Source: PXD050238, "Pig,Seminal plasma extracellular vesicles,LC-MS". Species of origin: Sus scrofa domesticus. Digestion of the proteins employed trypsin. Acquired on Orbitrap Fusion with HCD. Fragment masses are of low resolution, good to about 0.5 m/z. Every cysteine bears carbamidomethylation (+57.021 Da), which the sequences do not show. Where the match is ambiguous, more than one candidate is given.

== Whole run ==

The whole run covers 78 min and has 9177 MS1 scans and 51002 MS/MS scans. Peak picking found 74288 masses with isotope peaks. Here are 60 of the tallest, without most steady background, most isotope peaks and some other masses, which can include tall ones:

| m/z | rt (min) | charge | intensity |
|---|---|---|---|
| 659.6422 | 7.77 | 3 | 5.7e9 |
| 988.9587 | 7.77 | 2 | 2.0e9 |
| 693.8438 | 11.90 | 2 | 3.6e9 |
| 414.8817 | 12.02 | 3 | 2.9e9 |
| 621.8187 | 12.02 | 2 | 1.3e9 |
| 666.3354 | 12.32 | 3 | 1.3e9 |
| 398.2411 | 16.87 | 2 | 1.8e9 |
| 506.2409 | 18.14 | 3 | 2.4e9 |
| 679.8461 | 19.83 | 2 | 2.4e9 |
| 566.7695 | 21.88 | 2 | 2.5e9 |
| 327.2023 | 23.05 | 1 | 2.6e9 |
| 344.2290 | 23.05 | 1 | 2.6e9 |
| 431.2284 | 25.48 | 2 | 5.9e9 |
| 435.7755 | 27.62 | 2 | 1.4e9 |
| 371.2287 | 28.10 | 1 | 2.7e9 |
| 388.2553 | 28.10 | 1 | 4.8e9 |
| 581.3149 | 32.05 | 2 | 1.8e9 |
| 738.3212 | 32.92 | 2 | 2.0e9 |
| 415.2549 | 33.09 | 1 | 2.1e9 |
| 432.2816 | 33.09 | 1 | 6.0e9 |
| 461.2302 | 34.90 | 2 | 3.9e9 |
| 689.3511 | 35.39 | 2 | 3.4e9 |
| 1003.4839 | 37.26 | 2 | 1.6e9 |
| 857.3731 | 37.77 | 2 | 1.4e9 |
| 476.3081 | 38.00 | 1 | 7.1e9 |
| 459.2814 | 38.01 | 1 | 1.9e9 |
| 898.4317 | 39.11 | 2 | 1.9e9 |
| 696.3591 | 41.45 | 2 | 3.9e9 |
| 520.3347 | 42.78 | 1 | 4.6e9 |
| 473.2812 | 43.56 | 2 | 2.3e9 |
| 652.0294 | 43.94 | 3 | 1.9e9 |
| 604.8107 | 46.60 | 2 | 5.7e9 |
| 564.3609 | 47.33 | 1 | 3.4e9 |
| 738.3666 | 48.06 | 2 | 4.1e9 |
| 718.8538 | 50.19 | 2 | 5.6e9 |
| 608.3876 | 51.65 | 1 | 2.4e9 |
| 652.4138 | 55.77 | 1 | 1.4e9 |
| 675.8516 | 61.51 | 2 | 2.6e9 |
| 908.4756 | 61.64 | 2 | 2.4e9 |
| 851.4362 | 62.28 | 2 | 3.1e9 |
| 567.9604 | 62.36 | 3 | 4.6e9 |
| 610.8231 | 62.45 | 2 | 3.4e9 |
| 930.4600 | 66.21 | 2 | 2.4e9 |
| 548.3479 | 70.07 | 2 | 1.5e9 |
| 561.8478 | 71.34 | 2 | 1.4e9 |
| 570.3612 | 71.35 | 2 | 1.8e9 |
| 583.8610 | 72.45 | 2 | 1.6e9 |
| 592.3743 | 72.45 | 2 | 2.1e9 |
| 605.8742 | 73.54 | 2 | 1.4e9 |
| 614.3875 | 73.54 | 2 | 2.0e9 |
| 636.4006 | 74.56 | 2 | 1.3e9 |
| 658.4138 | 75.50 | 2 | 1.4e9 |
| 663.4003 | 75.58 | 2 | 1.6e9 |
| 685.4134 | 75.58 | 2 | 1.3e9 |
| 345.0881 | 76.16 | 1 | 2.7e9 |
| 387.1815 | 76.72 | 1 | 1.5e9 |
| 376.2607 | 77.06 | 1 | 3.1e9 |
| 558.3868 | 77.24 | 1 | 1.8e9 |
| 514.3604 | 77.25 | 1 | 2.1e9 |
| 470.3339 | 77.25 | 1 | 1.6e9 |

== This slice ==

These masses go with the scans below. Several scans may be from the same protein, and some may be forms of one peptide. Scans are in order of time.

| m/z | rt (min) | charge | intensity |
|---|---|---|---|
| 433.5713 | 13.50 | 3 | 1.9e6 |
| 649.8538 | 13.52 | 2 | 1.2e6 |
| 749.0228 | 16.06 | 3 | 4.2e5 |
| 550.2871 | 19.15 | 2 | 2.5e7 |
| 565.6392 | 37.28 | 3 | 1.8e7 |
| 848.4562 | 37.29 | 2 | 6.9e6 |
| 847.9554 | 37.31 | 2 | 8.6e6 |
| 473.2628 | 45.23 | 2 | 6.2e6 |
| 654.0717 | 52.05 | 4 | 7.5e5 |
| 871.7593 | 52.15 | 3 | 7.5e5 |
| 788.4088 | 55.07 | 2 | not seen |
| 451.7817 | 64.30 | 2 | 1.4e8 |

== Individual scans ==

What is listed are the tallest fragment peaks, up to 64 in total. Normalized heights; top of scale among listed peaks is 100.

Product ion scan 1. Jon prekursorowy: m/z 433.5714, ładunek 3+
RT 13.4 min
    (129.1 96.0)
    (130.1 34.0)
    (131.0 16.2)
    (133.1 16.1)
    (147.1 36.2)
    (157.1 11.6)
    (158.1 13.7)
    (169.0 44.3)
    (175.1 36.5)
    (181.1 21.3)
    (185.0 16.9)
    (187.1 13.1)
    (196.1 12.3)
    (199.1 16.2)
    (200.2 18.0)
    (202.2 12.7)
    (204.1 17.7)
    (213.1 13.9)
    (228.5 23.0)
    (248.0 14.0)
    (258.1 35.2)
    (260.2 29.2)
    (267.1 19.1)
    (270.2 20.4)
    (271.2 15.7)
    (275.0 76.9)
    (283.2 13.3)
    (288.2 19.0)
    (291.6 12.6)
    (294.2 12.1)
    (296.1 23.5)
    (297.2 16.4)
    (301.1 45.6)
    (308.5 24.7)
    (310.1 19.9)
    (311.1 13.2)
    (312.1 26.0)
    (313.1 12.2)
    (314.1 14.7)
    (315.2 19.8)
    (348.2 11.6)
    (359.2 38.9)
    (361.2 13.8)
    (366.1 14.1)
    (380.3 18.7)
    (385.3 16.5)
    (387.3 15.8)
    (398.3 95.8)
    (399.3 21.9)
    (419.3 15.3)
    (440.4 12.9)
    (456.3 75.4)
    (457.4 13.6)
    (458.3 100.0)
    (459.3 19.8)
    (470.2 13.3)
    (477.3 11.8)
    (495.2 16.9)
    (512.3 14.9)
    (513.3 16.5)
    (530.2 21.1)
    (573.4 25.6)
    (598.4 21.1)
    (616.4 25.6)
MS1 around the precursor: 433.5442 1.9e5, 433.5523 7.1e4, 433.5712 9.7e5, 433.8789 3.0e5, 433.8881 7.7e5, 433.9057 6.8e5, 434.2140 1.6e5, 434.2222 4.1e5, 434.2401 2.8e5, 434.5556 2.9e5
Assignments:
  147.1 y1
  260.2 y2
  458.3 y4
  573.4 y5
  200.2 b2
  315.2 b3
  158.1 b3++
  530.2 b5
  129.1 y1-H2O
  512.3 b5-H2O
  513.3 b5-NH3
  385.3 y7++ or b4-NH3
  440.4 y4-H2O or y8-H2O++
  459.3 y4 iso1
Proposed peptide: AKDSQPVDPTLK
Match probability: 0.99
Competing matches: nothing close
From: glutathione transferase (LOC100153094, A0A8D1CJ96)

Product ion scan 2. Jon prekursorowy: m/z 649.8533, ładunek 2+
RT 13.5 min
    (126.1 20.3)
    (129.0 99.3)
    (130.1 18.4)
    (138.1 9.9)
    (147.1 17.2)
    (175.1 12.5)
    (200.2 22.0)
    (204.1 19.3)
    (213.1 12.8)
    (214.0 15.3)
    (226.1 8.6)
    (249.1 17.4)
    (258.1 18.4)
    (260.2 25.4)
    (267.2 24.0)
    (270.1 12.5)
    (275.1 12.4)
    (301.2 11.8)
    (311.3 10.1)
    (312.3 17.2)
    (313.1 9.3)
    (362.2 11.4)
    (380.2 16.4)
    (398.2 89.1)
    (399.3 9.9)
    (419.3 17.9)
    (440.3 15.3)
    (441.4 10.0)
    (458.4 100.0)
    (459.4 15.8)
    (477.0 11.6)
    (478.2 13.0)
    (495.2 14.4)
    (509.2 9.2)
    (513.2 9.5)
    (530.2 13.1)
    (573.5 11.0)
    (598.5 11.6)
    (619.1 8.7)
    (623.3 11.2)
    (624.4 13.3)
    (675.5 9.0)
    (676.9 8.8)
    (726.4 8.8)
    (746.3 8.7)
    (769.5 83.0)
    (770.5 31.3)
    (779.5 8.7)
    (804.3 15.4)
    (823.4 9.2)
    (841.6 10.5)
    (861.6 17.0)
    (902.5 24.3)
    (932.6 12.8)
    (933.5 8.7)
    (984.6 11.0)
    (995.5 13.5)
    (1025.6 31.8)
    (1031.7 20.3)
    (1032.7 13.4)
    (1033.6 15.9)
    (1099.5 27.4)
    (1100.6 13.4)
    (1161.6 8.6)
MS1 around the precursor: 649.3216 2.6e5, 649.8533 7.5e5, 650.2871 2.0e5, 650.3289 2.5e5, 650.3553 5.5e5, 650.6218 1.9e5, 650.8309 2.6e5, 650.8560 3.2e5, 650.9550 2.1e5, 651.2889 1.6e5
The same neutral mass as scan 1, in a different charge state and at about the same time. The peaks in common include that scan's b2, b5, y1, y2, y4 and y5.
Assignments:
  147.1 y1
  260.2 y2
  458.4 y4
  573.5 y5
  769.5 y7
  984.6 y9
  1099.5 y10
  200.2 b2
  530.2 b5
  726.4 b7
  129.0 y1-H2O
  513.2 b5-NH3
  823.4 b8-H2O
  440.3 y4-H2O or y8-H2O++
  459.4 y4 iso1
  770.5 y7 iso1
  1100.6 y10 iso1
Proposed peptide: AKDSQPVDPTLK
Match probability: 0.99
Competing matches: nothing close
From: glutathione transferase (LOC100153094, A0A8D1CJ96)

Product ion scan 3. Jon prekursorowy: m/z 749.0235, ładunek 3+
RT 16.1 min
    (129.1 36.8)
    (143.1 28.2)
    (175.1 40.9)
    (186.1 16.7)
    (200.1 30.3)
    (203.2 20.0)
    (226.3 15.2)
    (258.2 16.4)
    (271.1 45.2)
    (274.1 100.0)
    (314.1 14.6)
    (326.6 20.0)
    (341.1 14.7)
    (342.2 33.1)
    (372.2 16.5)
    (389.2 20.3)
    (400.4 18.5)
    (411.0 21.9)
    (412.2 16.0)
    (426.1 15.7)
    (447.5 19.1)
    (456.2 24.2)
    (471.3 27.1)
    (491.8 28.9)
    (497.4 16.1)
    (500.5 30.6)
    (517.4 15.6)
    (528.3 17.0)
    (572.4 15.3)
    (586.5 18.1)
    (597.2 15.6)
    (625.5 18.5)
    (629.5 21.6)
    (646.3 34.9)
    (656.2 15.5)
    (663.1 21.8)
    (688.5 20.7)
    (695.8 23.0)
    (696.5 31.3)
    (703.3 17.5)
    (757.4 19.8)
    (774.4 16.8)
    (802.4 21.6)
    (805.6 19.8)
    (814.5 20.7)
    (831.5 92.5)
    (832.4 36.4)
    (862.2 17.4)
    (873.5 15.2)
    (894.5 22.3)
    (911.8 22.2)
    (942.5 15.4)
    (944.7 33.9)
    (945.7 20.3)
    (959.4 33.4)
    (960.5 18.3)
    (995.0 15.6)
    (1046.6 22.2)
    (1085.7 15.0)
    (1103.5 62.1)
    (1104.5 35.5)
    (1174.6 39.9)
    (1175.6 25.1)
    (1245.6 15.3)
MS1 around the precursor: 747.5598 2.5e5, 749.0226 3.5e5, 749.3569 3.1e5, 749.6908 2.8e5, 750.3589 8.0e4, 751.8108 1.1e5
Assignments:
  175.1 y1
  274.1 y2
  389.2 y3
  517.4 y4
  646.3 y5
  774.4 y6
  831.5 y7
  959.4 y8
  1046.6 y9
  1103.5 y10
  1174.6 y11
  1245.6 y12
  802.4 y16++
  143.1 b2
  271.1 b3
  342.2 b4
  471.3 b5
  500.5 b11++
  372.2 y3-NH3
  491.8 b11-H2O++
  757.4 y6-NH3 or y15-H2O++
  832.4 y7 iso1
  960.5 y8 iso1
  1104.5 y10 iso1
  1175.6 y11 iso1
Proposed peptide: AAQAETAAQSAAAGSQGQEQDVR
Match probability: 0.99
Competing matches: nothing close
From: Sedoheptulokinase (A0A480KPD0)

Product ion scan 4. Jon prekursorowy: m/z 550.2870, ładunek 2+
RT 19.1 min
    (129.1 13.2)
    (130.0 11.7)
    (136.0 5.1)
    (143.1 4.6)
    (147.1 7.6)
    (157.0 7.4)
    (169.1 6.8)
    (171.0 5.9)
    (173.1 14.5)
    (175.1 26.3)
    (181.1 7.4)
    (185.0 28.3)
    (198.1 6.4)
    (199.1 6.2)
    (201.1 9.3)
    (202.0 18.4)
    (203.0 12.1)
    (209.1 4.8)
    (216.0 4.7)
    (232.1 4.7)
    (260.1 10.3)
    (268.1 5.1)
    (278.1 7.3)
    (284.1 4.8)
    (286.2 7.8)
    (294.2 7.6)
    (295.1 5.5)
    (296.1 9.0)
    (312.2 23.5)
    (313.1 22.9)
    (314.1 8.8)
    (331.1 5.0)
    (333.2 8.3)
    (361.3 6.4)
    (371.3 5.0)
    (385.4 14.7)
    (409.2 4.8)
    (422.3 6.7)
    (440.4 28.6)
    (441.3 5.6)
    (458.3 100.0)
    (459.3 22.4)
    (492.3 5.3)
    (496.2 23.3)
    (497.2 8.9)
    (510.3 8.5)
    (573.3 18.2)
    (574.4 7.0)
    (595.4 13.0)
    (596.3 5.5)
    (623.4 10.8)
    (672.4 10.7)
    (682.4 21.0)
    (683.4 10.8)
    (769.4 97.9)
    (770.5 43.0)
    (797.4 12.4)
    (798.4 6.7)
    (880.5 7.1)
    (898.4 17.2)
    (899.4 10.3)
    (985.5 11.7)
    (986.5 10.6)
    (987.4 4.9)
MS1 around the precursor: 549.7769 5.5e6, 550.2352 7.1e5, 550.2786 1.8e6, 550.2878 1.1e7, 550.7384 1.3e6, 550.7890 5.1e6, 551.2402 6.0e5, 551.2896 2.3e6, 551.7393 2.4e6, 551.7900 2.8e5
Against scan 2, this peptide measures about 199.13 Da lighter. The peaks in common include that scan's y1, y2, y4, y5 and y7. Shifted by that mass: that scan's b5 to 331.1 (b3 here).
Assignments:
  147.1 y1
  260.1 y2
  361.3 y3
  458.3 y4
  573.3 y5
  672.4 y6
  769.4 y7
  385.4 y7++
  331.1 b3
  129.1 y1-H2O
  880.5 y8-NH3
  185.0 b2-H2O
  510.3 b5-NH3
  175.1 a2
  440.4 y8-H2O++ or y4-H2O
  459.3 y4 iso1
  574.4 y5 iso1
  770.5 y7 iso1
Proposed peptide: DSQPVDPTLK
Match probability: 0.99
Competing matches: nothing close
From: glutathione transferase (LOC100153094, A0A8D1CJ96)

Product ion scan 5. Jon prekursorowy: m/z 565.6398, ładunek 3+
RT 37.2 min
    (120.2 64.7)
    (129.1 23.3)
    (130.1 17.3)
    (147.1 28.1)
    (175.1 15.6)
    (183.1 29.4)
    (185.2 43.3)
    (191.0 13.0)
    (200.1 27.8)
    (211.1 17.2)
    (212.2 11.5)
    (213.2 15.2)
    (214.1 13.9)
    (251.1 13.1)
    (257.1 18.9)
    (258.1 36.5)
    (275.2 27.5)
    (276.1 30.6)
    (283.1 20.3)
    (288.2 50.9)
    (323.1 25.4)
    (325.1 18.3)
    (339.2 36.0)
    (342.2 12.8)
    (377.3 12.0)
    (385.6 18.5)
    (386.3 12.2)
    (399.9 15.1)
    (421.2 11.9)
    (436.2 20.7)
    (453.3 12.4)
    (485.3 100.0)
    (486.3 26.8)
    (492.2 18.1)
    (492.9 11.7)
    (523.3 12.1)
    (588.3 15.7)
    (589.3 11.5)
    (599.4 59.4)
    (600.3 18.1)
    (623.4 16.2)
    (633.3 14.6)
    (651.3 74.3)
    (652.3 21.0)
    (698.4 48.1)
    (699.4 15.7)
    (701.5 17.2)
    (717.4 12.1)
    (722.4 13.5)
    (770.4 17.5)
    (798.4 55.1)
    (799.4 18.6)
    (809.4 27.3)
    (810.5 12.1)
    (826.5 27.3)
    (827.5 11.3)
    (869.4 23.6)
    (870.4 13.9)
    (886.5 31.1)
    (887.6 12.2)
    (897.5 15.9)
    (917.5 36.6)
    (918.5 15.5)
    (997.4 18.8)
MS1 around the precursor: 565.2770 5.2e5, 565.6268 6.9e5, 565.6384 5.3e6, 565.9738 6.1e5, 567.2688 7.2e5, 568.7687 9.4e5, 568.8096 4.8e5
Assignments:
  147.1 y1
  275.2 y2
  485.3 y4
  599.4 y5
  698.4 y6
  826.5 y7
  897.5 y8
  323.1 b3
  436.2 b4
  523.3 b5
  651.3 b7
  798.4 b8
  399.9 b8++
  869.4 b9
  997.4 b10
  129.1 y1-H2O
  809.4 y7-NH3
  633.3 b7-H2O
  623.4 a7
  120.2 imm. F
  486.3 y4 iso1
  600.3 y5 iso1
  652.3 b7 iso1
  699.4 y6 iso1
  799.4 b8 iso1
  810.5 y7-NH3 iso1
  827.5 y7 iso1
  870.4 b9 iso1
Proposed peptide: GQHLSGAFAQVNPLQK
Match probability: 0.99
Competing matches: nothing close
From: glutathione transferase (LOC100153094, A0A8D1CJ96)

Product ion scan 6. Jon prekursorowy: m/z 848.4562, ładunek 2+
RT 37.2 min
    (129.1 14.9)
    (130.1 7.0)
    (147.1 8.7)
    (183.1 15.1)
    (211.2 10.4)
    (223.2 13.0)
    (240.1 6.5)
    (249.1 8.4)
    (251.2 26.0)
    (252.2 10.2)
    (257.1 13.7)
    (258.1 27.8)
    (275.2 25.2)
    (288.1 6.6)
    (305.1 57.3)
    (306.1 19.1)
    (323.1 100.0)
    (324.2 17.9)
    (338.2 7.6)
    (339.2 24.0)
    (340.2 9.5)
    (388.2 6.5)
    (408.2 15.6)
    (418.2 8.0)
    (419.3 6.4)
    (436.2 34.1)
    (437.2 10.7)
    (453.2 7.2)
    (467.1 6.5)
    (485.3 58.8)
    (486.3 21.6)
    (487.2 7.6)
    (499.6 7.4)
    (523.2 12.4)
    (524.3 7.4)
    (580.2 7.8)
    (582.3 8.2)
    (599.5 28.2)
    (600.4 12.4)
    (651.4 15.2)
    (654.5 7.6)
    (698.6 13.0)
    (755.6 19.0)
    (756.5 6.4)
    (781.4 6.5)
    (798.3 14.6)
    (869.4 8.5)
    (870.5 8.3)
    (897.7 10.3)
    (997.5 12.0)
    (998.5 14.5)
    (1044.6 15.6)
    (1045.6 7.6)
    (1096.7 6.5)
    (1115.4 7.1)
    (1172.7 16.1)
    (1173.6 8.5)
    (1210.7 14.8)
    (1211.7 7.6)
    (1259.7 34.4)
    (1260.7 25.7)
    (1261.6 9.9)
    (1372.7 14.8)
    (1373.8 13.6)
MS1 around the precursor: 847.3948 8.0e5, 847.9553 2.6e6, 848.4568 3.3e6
Assignments:
  147.1 y1
  275.2 y2
  388.2 y3
  485.3 y4
  599.5 y5
  698.6 y6
  897.7 y8
  1044.6 y9
  1172.7 y11
  1259.7 y12
  1372.7 y13
  755.6 y14++
  323.1 b3
  436.2 b4
  523.2 b5
  580.2 b6
  651.4 b7
  798.3 b8
  869.4 b9
  997.5 b10
  1096.7 b11
  1210.7 b12
  654.5 b13++
  129.1 y1-H2O
  257.1 y2-H2O
  258.1 y2-NH3
  582.3 y5-NH3
  305.1 b3-H2O
  418.2 b4-H2O
  781.4 b8-NH3
  408.2 a4
  437.2 b4 iso1
  486.3 y4 iso1
  600.4 y5 iso1
  1045.6 y9 iso1
  1173.6 y11 iso1
  1211.7 b12 iso1
  1260.7 y12 iso1
  1373.8 y13 iso1
Proposed peptide: GQHLSGAFAQVNPLQK picked at isotope +1
Match probability: 0.99
Competing matches: nothing close
From: glutathione transferase (LOC100153094, A0A8D1CJ96)

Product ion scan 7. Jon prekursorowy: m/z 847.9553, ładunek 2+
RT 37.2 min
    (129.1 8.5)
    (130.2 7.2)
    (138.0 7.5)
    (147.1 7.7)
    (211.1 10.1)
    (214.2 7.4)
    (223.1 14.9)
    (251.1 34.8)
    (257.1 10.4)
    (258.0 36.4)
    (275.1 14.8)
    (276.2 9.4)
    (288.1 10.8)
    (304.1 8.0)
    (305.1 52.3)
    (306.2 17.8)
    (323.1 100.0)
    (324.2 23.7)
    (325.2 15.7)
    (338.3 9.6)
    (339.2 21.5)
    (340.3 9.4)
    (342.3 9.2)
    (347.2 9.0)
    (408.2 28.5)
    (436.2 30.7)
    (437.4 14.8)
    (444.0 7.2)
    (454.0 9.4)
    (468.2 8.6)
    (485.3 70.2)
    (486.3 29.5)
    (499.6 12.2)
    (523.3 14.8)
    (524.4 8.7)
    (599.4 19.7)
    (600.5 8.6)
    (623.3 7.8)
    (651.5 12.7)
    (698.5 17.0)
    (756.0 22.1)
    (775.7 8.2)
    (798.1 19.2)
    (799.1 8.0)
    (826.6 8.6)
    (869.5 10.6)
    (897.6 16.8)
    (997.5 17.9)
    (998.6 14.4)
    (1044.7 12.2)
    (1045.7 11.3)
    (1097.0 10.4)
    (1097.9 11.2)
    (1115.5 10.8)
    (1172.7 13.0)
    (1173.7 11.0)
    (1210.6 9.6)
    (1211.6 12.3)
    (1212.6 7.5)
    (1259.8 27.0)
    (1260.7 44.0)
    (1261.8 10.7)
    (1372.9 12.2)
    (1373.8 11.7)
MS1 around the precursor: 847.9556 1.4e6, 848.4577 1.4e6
Same neutral mass as scan 5, at another charge and at about the same time. The peaks in common include that scan's b10, y1, y2, y4, y5, y6, y7 and y8.
Assignments:
  147.1 y1
  275.1 y2
  485.3 y4
  599.4 y5
  698.5 y6
  826.6 y7
  897.6 y8
  1044.7 y9
  1115.5 y10
  1172.7 y11
  1259.8 y12
  1372.9 y13
  323.1 b3
  436.2 b4
  523.3 b5
  651.5 b7
  869.5 b9
  997.5 b10
  1210.6 b12
  129.1 y1-H2O
  305.1 b3-H2O
  408.2 a4
  623.3 a7
  486.3 y4 iso1
  600.5 y5 iso1
  998.6 b10 iso1
  1173.7 y11 iso1
  1373.8 y13 iso1
Proposed peptide: GQHLSGAFAQVNPLQK
Match probability: 0.99
Competing matches: nothing close
From: glutathione transferase (LOC100153094, A0A8D1CJ96)

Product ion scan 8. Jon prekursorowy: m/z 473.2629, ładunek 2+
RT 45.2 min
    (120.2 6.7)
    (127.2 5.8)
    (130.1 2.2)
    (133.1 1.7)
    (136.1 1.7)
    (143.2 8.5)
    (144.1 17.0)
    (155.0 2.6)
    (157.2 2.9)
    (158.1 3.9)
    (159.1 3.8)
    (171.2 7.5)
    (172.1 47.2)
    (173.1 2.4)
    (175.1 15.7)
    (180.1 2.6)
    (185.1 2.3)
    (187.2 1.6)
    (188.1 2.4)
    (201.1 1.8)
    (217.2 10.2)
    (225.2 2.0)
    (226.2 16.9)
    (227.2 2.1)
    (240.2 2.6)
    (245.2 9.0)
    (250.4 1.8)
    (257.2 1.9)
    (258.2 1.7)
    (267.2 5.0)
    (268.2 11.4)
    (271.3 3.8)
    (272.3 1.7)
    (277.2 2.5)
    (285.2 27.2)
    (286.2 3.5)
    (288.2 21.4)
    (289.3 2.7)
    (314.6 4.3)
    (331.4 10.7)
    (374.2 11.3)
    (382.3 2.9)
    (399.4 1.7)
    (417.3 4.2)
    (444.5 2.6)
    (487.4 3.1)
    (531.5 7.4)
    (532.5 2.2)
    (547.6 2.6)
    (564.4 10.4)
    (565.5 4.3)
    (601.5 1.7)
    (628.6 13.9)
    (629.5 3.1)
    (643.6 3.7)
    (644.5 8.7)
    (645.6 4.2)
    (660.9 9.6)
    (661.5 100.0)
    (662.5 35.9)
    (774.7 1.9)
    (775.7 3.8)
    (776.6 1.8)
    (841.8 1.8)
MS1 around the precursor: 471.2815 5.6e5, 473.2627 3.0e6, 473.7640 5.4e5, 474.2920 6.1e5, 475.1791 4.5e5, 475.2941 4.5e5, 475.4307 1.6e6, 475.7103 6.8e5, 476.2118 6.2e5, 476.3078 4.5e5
Assignments:
  175.1 y1
  288.2 y2
  417.3 y3
  564.4 y4
  661.5 y5
  331.4 y5++
  172.1 b2
  285.2 b3
  382.3 b4
  157.2 y1-H2O
  158.1 y1-NH3
  155.0 b2-NH3
  267.2 b3-H2O
  268.2 b3-NH3
  144.1 a2
  257.2 a3
  120.2 imm. F
  565.5 y4 iso1
  662.5 y5 iso1
Proposed peptide: NGIPFELR
Match probability: 0.99
Competing matches: nothing close
From: glutathione transferase (LOC100153094, A0A8D1CJ96)

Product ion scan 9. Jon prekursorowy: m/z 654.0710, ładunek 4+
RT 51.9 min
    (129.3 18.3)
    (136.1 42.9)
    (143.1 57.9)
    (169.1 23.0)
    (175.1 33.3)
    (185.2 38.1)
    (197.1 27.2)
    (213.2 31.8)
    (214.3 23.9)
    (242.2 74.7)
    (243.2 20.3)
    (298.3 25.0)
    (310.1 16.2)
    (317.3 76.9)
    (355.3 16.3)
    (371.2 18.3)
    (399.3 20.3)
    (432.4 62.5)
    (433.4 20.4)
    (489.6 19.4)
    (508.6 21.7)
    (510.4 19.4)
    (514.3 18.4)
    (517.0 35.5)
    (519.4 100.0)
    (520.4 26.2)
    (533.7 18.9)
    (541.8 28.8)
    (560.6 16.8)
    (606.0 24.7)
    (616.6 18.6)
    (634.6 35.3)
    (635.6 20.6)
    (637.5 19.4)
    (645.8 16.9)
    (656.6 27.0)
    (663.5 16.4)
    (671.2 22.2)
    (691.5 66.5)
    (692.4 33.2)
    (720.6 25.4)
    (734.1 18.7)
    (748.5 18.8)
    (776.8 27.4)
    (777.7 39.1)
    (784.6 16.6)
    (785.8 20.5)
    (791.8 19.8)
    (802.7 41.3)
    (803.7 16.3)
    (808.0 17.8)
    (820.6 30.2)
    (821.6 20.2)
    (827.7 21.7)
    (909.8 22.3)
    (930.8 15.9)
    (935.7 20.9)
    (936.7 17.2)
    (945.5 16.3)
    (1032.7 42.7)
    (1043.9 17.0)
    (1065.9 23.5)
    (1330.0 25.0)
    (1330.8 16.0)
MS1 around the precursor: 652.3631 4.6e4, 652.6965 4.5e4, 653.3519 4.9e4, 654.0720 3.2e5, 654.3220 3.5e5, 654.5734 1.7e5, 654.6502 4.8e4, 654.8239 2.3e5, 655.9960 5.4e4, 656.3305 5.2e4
Assignments:
  175.1 y1
  317.3 y3
  432.4 y4
  519.4 y5
  634.6 y6
  820.6 y8
  935.7 y9
  1032.7 y10
  517.0 y10++
  734.1 y14++
  909.8 y17++
  143.1 b2
  242.2 b3
  355.3 b4
  560.6 b16+++
  656.6 y13-H2O++
  691.5 y7 or b13++
  791.8 b15++ or y22+++
  433.4 y4 iso1
  520.4 y5 iso1
  821.6 y8 iso1
Proposed peptide: AAVLQELATHLHPAEPDEGDSDAAR
Match probability: 0.99
Competing matches: nothing close
From: LRAT domain containing 2 (LRATD2, A0A8D1JYS7)

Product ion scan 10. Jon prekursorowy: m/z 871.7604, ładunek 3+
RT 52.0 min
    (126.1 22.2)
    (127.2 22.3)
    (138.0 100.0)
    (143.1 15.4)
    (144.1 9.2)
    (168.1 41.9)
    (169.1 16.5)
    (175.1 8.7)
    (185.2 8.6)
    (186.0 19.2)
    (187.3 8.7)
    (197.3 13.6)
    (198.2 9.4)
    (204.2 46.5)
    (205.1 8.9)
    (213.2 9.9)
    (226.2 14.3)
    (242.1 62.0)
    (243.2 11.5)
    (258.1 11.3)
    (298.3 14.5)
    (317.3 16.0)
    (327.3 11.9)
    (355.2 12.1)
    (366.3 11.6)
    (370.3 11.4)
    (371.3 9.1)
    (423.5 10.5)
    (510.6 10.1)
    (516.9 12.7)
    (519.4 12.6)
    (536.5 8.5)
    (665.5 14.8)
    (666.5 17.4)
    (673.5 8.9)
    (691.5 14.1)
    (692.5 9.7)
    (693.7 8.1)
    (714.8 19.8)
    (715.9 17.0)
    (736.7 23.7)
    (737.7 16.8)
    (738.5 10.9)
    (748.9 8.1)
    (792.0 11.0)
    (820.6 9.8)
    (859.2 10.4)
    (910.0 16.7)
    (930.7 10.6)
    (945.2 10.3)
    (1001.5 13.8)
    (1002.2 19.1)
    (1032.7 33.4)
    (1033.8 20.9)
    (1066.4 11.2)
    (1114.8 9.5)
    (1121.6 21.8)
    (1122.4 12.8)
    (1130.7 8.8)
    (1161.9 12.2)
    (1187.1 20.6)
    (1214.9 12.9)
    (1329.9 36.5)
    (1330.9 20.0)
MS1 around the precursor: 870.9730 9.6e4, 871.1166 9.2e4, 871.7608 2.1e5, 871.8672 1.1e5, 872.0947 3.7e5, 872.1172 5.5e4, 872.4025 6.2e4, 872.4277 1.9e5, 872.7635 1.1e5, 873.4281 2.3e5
The same neutral mass as scan 9, at another charge and at about the same time. Shared peaks include scan 9's b3, b4, y1, y3, y5, y8, y10 and y10++.
Assignments:
  175.1 y1
  317.3 y3
  519.4 y5
  820.6 y8
  1032.7 y10
  516.9 y10++
  1329.9 y13
  665.5 y13++
  859.2 y16++
  945.2 y18++
  1001.5 y19++
  1066.4 y20++
  143.1 b2
  242.1 b3
  355.2 b4
  327.3 a4
  691.5 y7 or b13++
  1033.8 y10 iso1
  1330.9 y13 iso1
Proposed peptide: AAVLQELATHLHPAEPDEGDSDAAR
Match probability: 0.99
Competing matches: nothing close
From: LRAT domain containing 2 (LRATD2, A0A8D1JYS7)

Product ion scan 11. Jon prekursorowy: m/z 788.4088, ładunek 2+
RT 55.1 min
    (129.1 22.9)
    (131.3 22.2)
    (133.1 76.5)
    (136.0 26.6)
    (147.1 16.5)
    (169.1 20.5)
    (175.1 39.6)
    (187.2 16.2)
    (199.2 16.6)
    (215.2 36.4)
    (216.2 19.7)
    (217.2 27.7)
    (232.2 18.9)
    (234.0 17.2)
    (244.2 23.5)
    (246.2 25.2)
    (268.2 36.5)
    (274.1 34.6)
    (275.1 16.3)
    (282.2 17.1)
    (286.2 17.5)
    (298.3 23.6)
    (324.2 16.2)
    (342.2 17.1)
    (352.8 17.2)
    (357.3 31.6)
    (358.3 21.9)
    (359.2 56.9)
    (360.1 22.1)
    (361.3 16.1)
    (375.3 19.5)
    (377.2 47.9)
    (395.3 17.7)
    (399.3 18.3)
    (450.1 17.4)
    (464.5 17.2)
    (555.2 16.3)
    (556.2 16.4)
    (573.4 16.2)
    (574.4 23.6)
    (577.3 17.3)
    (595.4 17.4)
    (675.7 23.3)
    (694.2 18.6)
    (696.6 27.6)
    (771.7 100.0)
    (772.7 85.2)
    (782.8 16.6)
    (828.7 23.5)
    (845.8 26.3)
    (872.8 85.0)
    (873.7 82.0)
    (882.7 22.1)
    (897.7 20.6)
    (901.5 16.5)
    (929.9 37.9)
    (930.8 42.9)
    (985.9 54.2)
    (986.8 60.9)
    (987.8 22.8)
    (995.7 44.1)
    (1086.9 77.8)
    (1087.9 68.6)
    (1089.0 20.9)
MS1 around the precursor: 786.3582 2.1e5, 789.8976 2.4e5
Assignments:
  175.1 y1
  771.7 y7
  872.8 y8
  985.9 y9
  1086.9 y10
  217.2 b2
  377.2 b3
  199.2 b2-H2O
  359.2 b3-H2O
  573.4 y5 or b5-H2O
Proposed peptide: DTCLTITPTVLGER
Match probability: 0.99
Competing matches: nothing close
From: Sedoheptulokinase (A0A480KPD0)

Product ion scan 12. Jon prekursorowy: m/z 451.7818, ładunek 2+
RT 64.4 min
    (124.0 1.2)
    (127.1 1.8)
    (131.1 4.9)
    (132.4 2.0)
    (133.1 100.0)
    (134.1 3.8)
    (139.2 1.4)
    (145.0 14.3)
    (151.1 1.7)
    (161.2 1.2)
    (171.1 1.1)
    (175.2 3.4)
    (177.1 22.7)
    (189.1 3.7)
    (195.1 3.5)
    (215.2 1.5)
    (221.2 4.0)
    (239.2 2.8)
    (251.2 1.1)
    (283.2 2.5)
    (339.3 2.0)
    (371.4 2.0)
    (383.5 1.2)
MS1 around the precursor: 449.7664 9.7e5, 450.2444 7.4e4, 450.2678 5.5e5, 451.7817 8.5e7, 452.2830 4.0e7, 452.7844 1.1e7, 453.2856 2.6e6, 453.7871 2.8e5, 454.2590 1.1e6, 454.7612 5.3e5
Assignments: none
Proposed peptide: unidentified

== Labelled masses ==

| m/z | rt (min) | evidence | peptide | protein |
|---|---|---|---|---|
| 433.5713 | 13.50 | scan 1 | AKDSQPVDPTLK | glutathione transferase (A0A8D1CJ96) |
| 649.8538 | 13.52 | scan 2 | AKDSQPVDPTLK | glutathione transferase (A0A8D1CJ96) |
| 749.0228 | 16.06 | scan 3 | AAQAETAAQSAAAGSQGQEQDVR | Sedoheptulokinase (A0A480KPD0) |
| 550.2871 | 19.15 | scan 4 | DSQPVDPTLK | glutathione transferase (A0A8D1CJ96) |
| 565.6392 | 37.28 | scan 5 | GQHLSGAFAQVNPLQK | glutathione transferase (A0A8D1CJ96) |
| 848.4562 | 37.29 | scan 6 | GQHLSGAFAQVNPLQK picked at isotope +1 | glutathione transferase (A0A8D1CJ96) |
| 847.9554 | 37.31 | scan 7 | GQHLSGAFAQVNPLQK | glutathione transferase (A0A8D1CJ96) |
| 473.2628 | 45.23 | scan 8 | NGIPFELR | glutathione transferase (A0A8D1CJ96) |
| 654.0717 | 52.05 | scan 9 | AAVLQELATHLHPAEPDEGDSDAAR | LRATD2 |
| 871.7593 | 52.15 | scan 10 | AAVLQELATHLHPAEPDEGDSDAAR | LRATD2 |
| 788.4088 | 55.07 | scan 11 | DTCLTITPTVLGER | Sedoheptulokinase (A0A480KPD0) |
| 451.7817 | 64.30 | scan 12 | probably a PEG-type polymer or detergent, in a series 44.026 Da apart in neutral mass | - |

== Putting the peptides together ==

- Scans 1, 2, 4, 5, 6, 7 and 8: 4 peptides of glutathione transferase (LOC100153094, A0A8D1CJ96). These scans cover residues 24-31, 38-53 and 217-228 of its 240 residues.
- Scans 3 and 11: 2 peptides of Sedoheptulokinase (A0A480KPD0). These scans cover residues 41-63 and 363-376 of its 478 residues.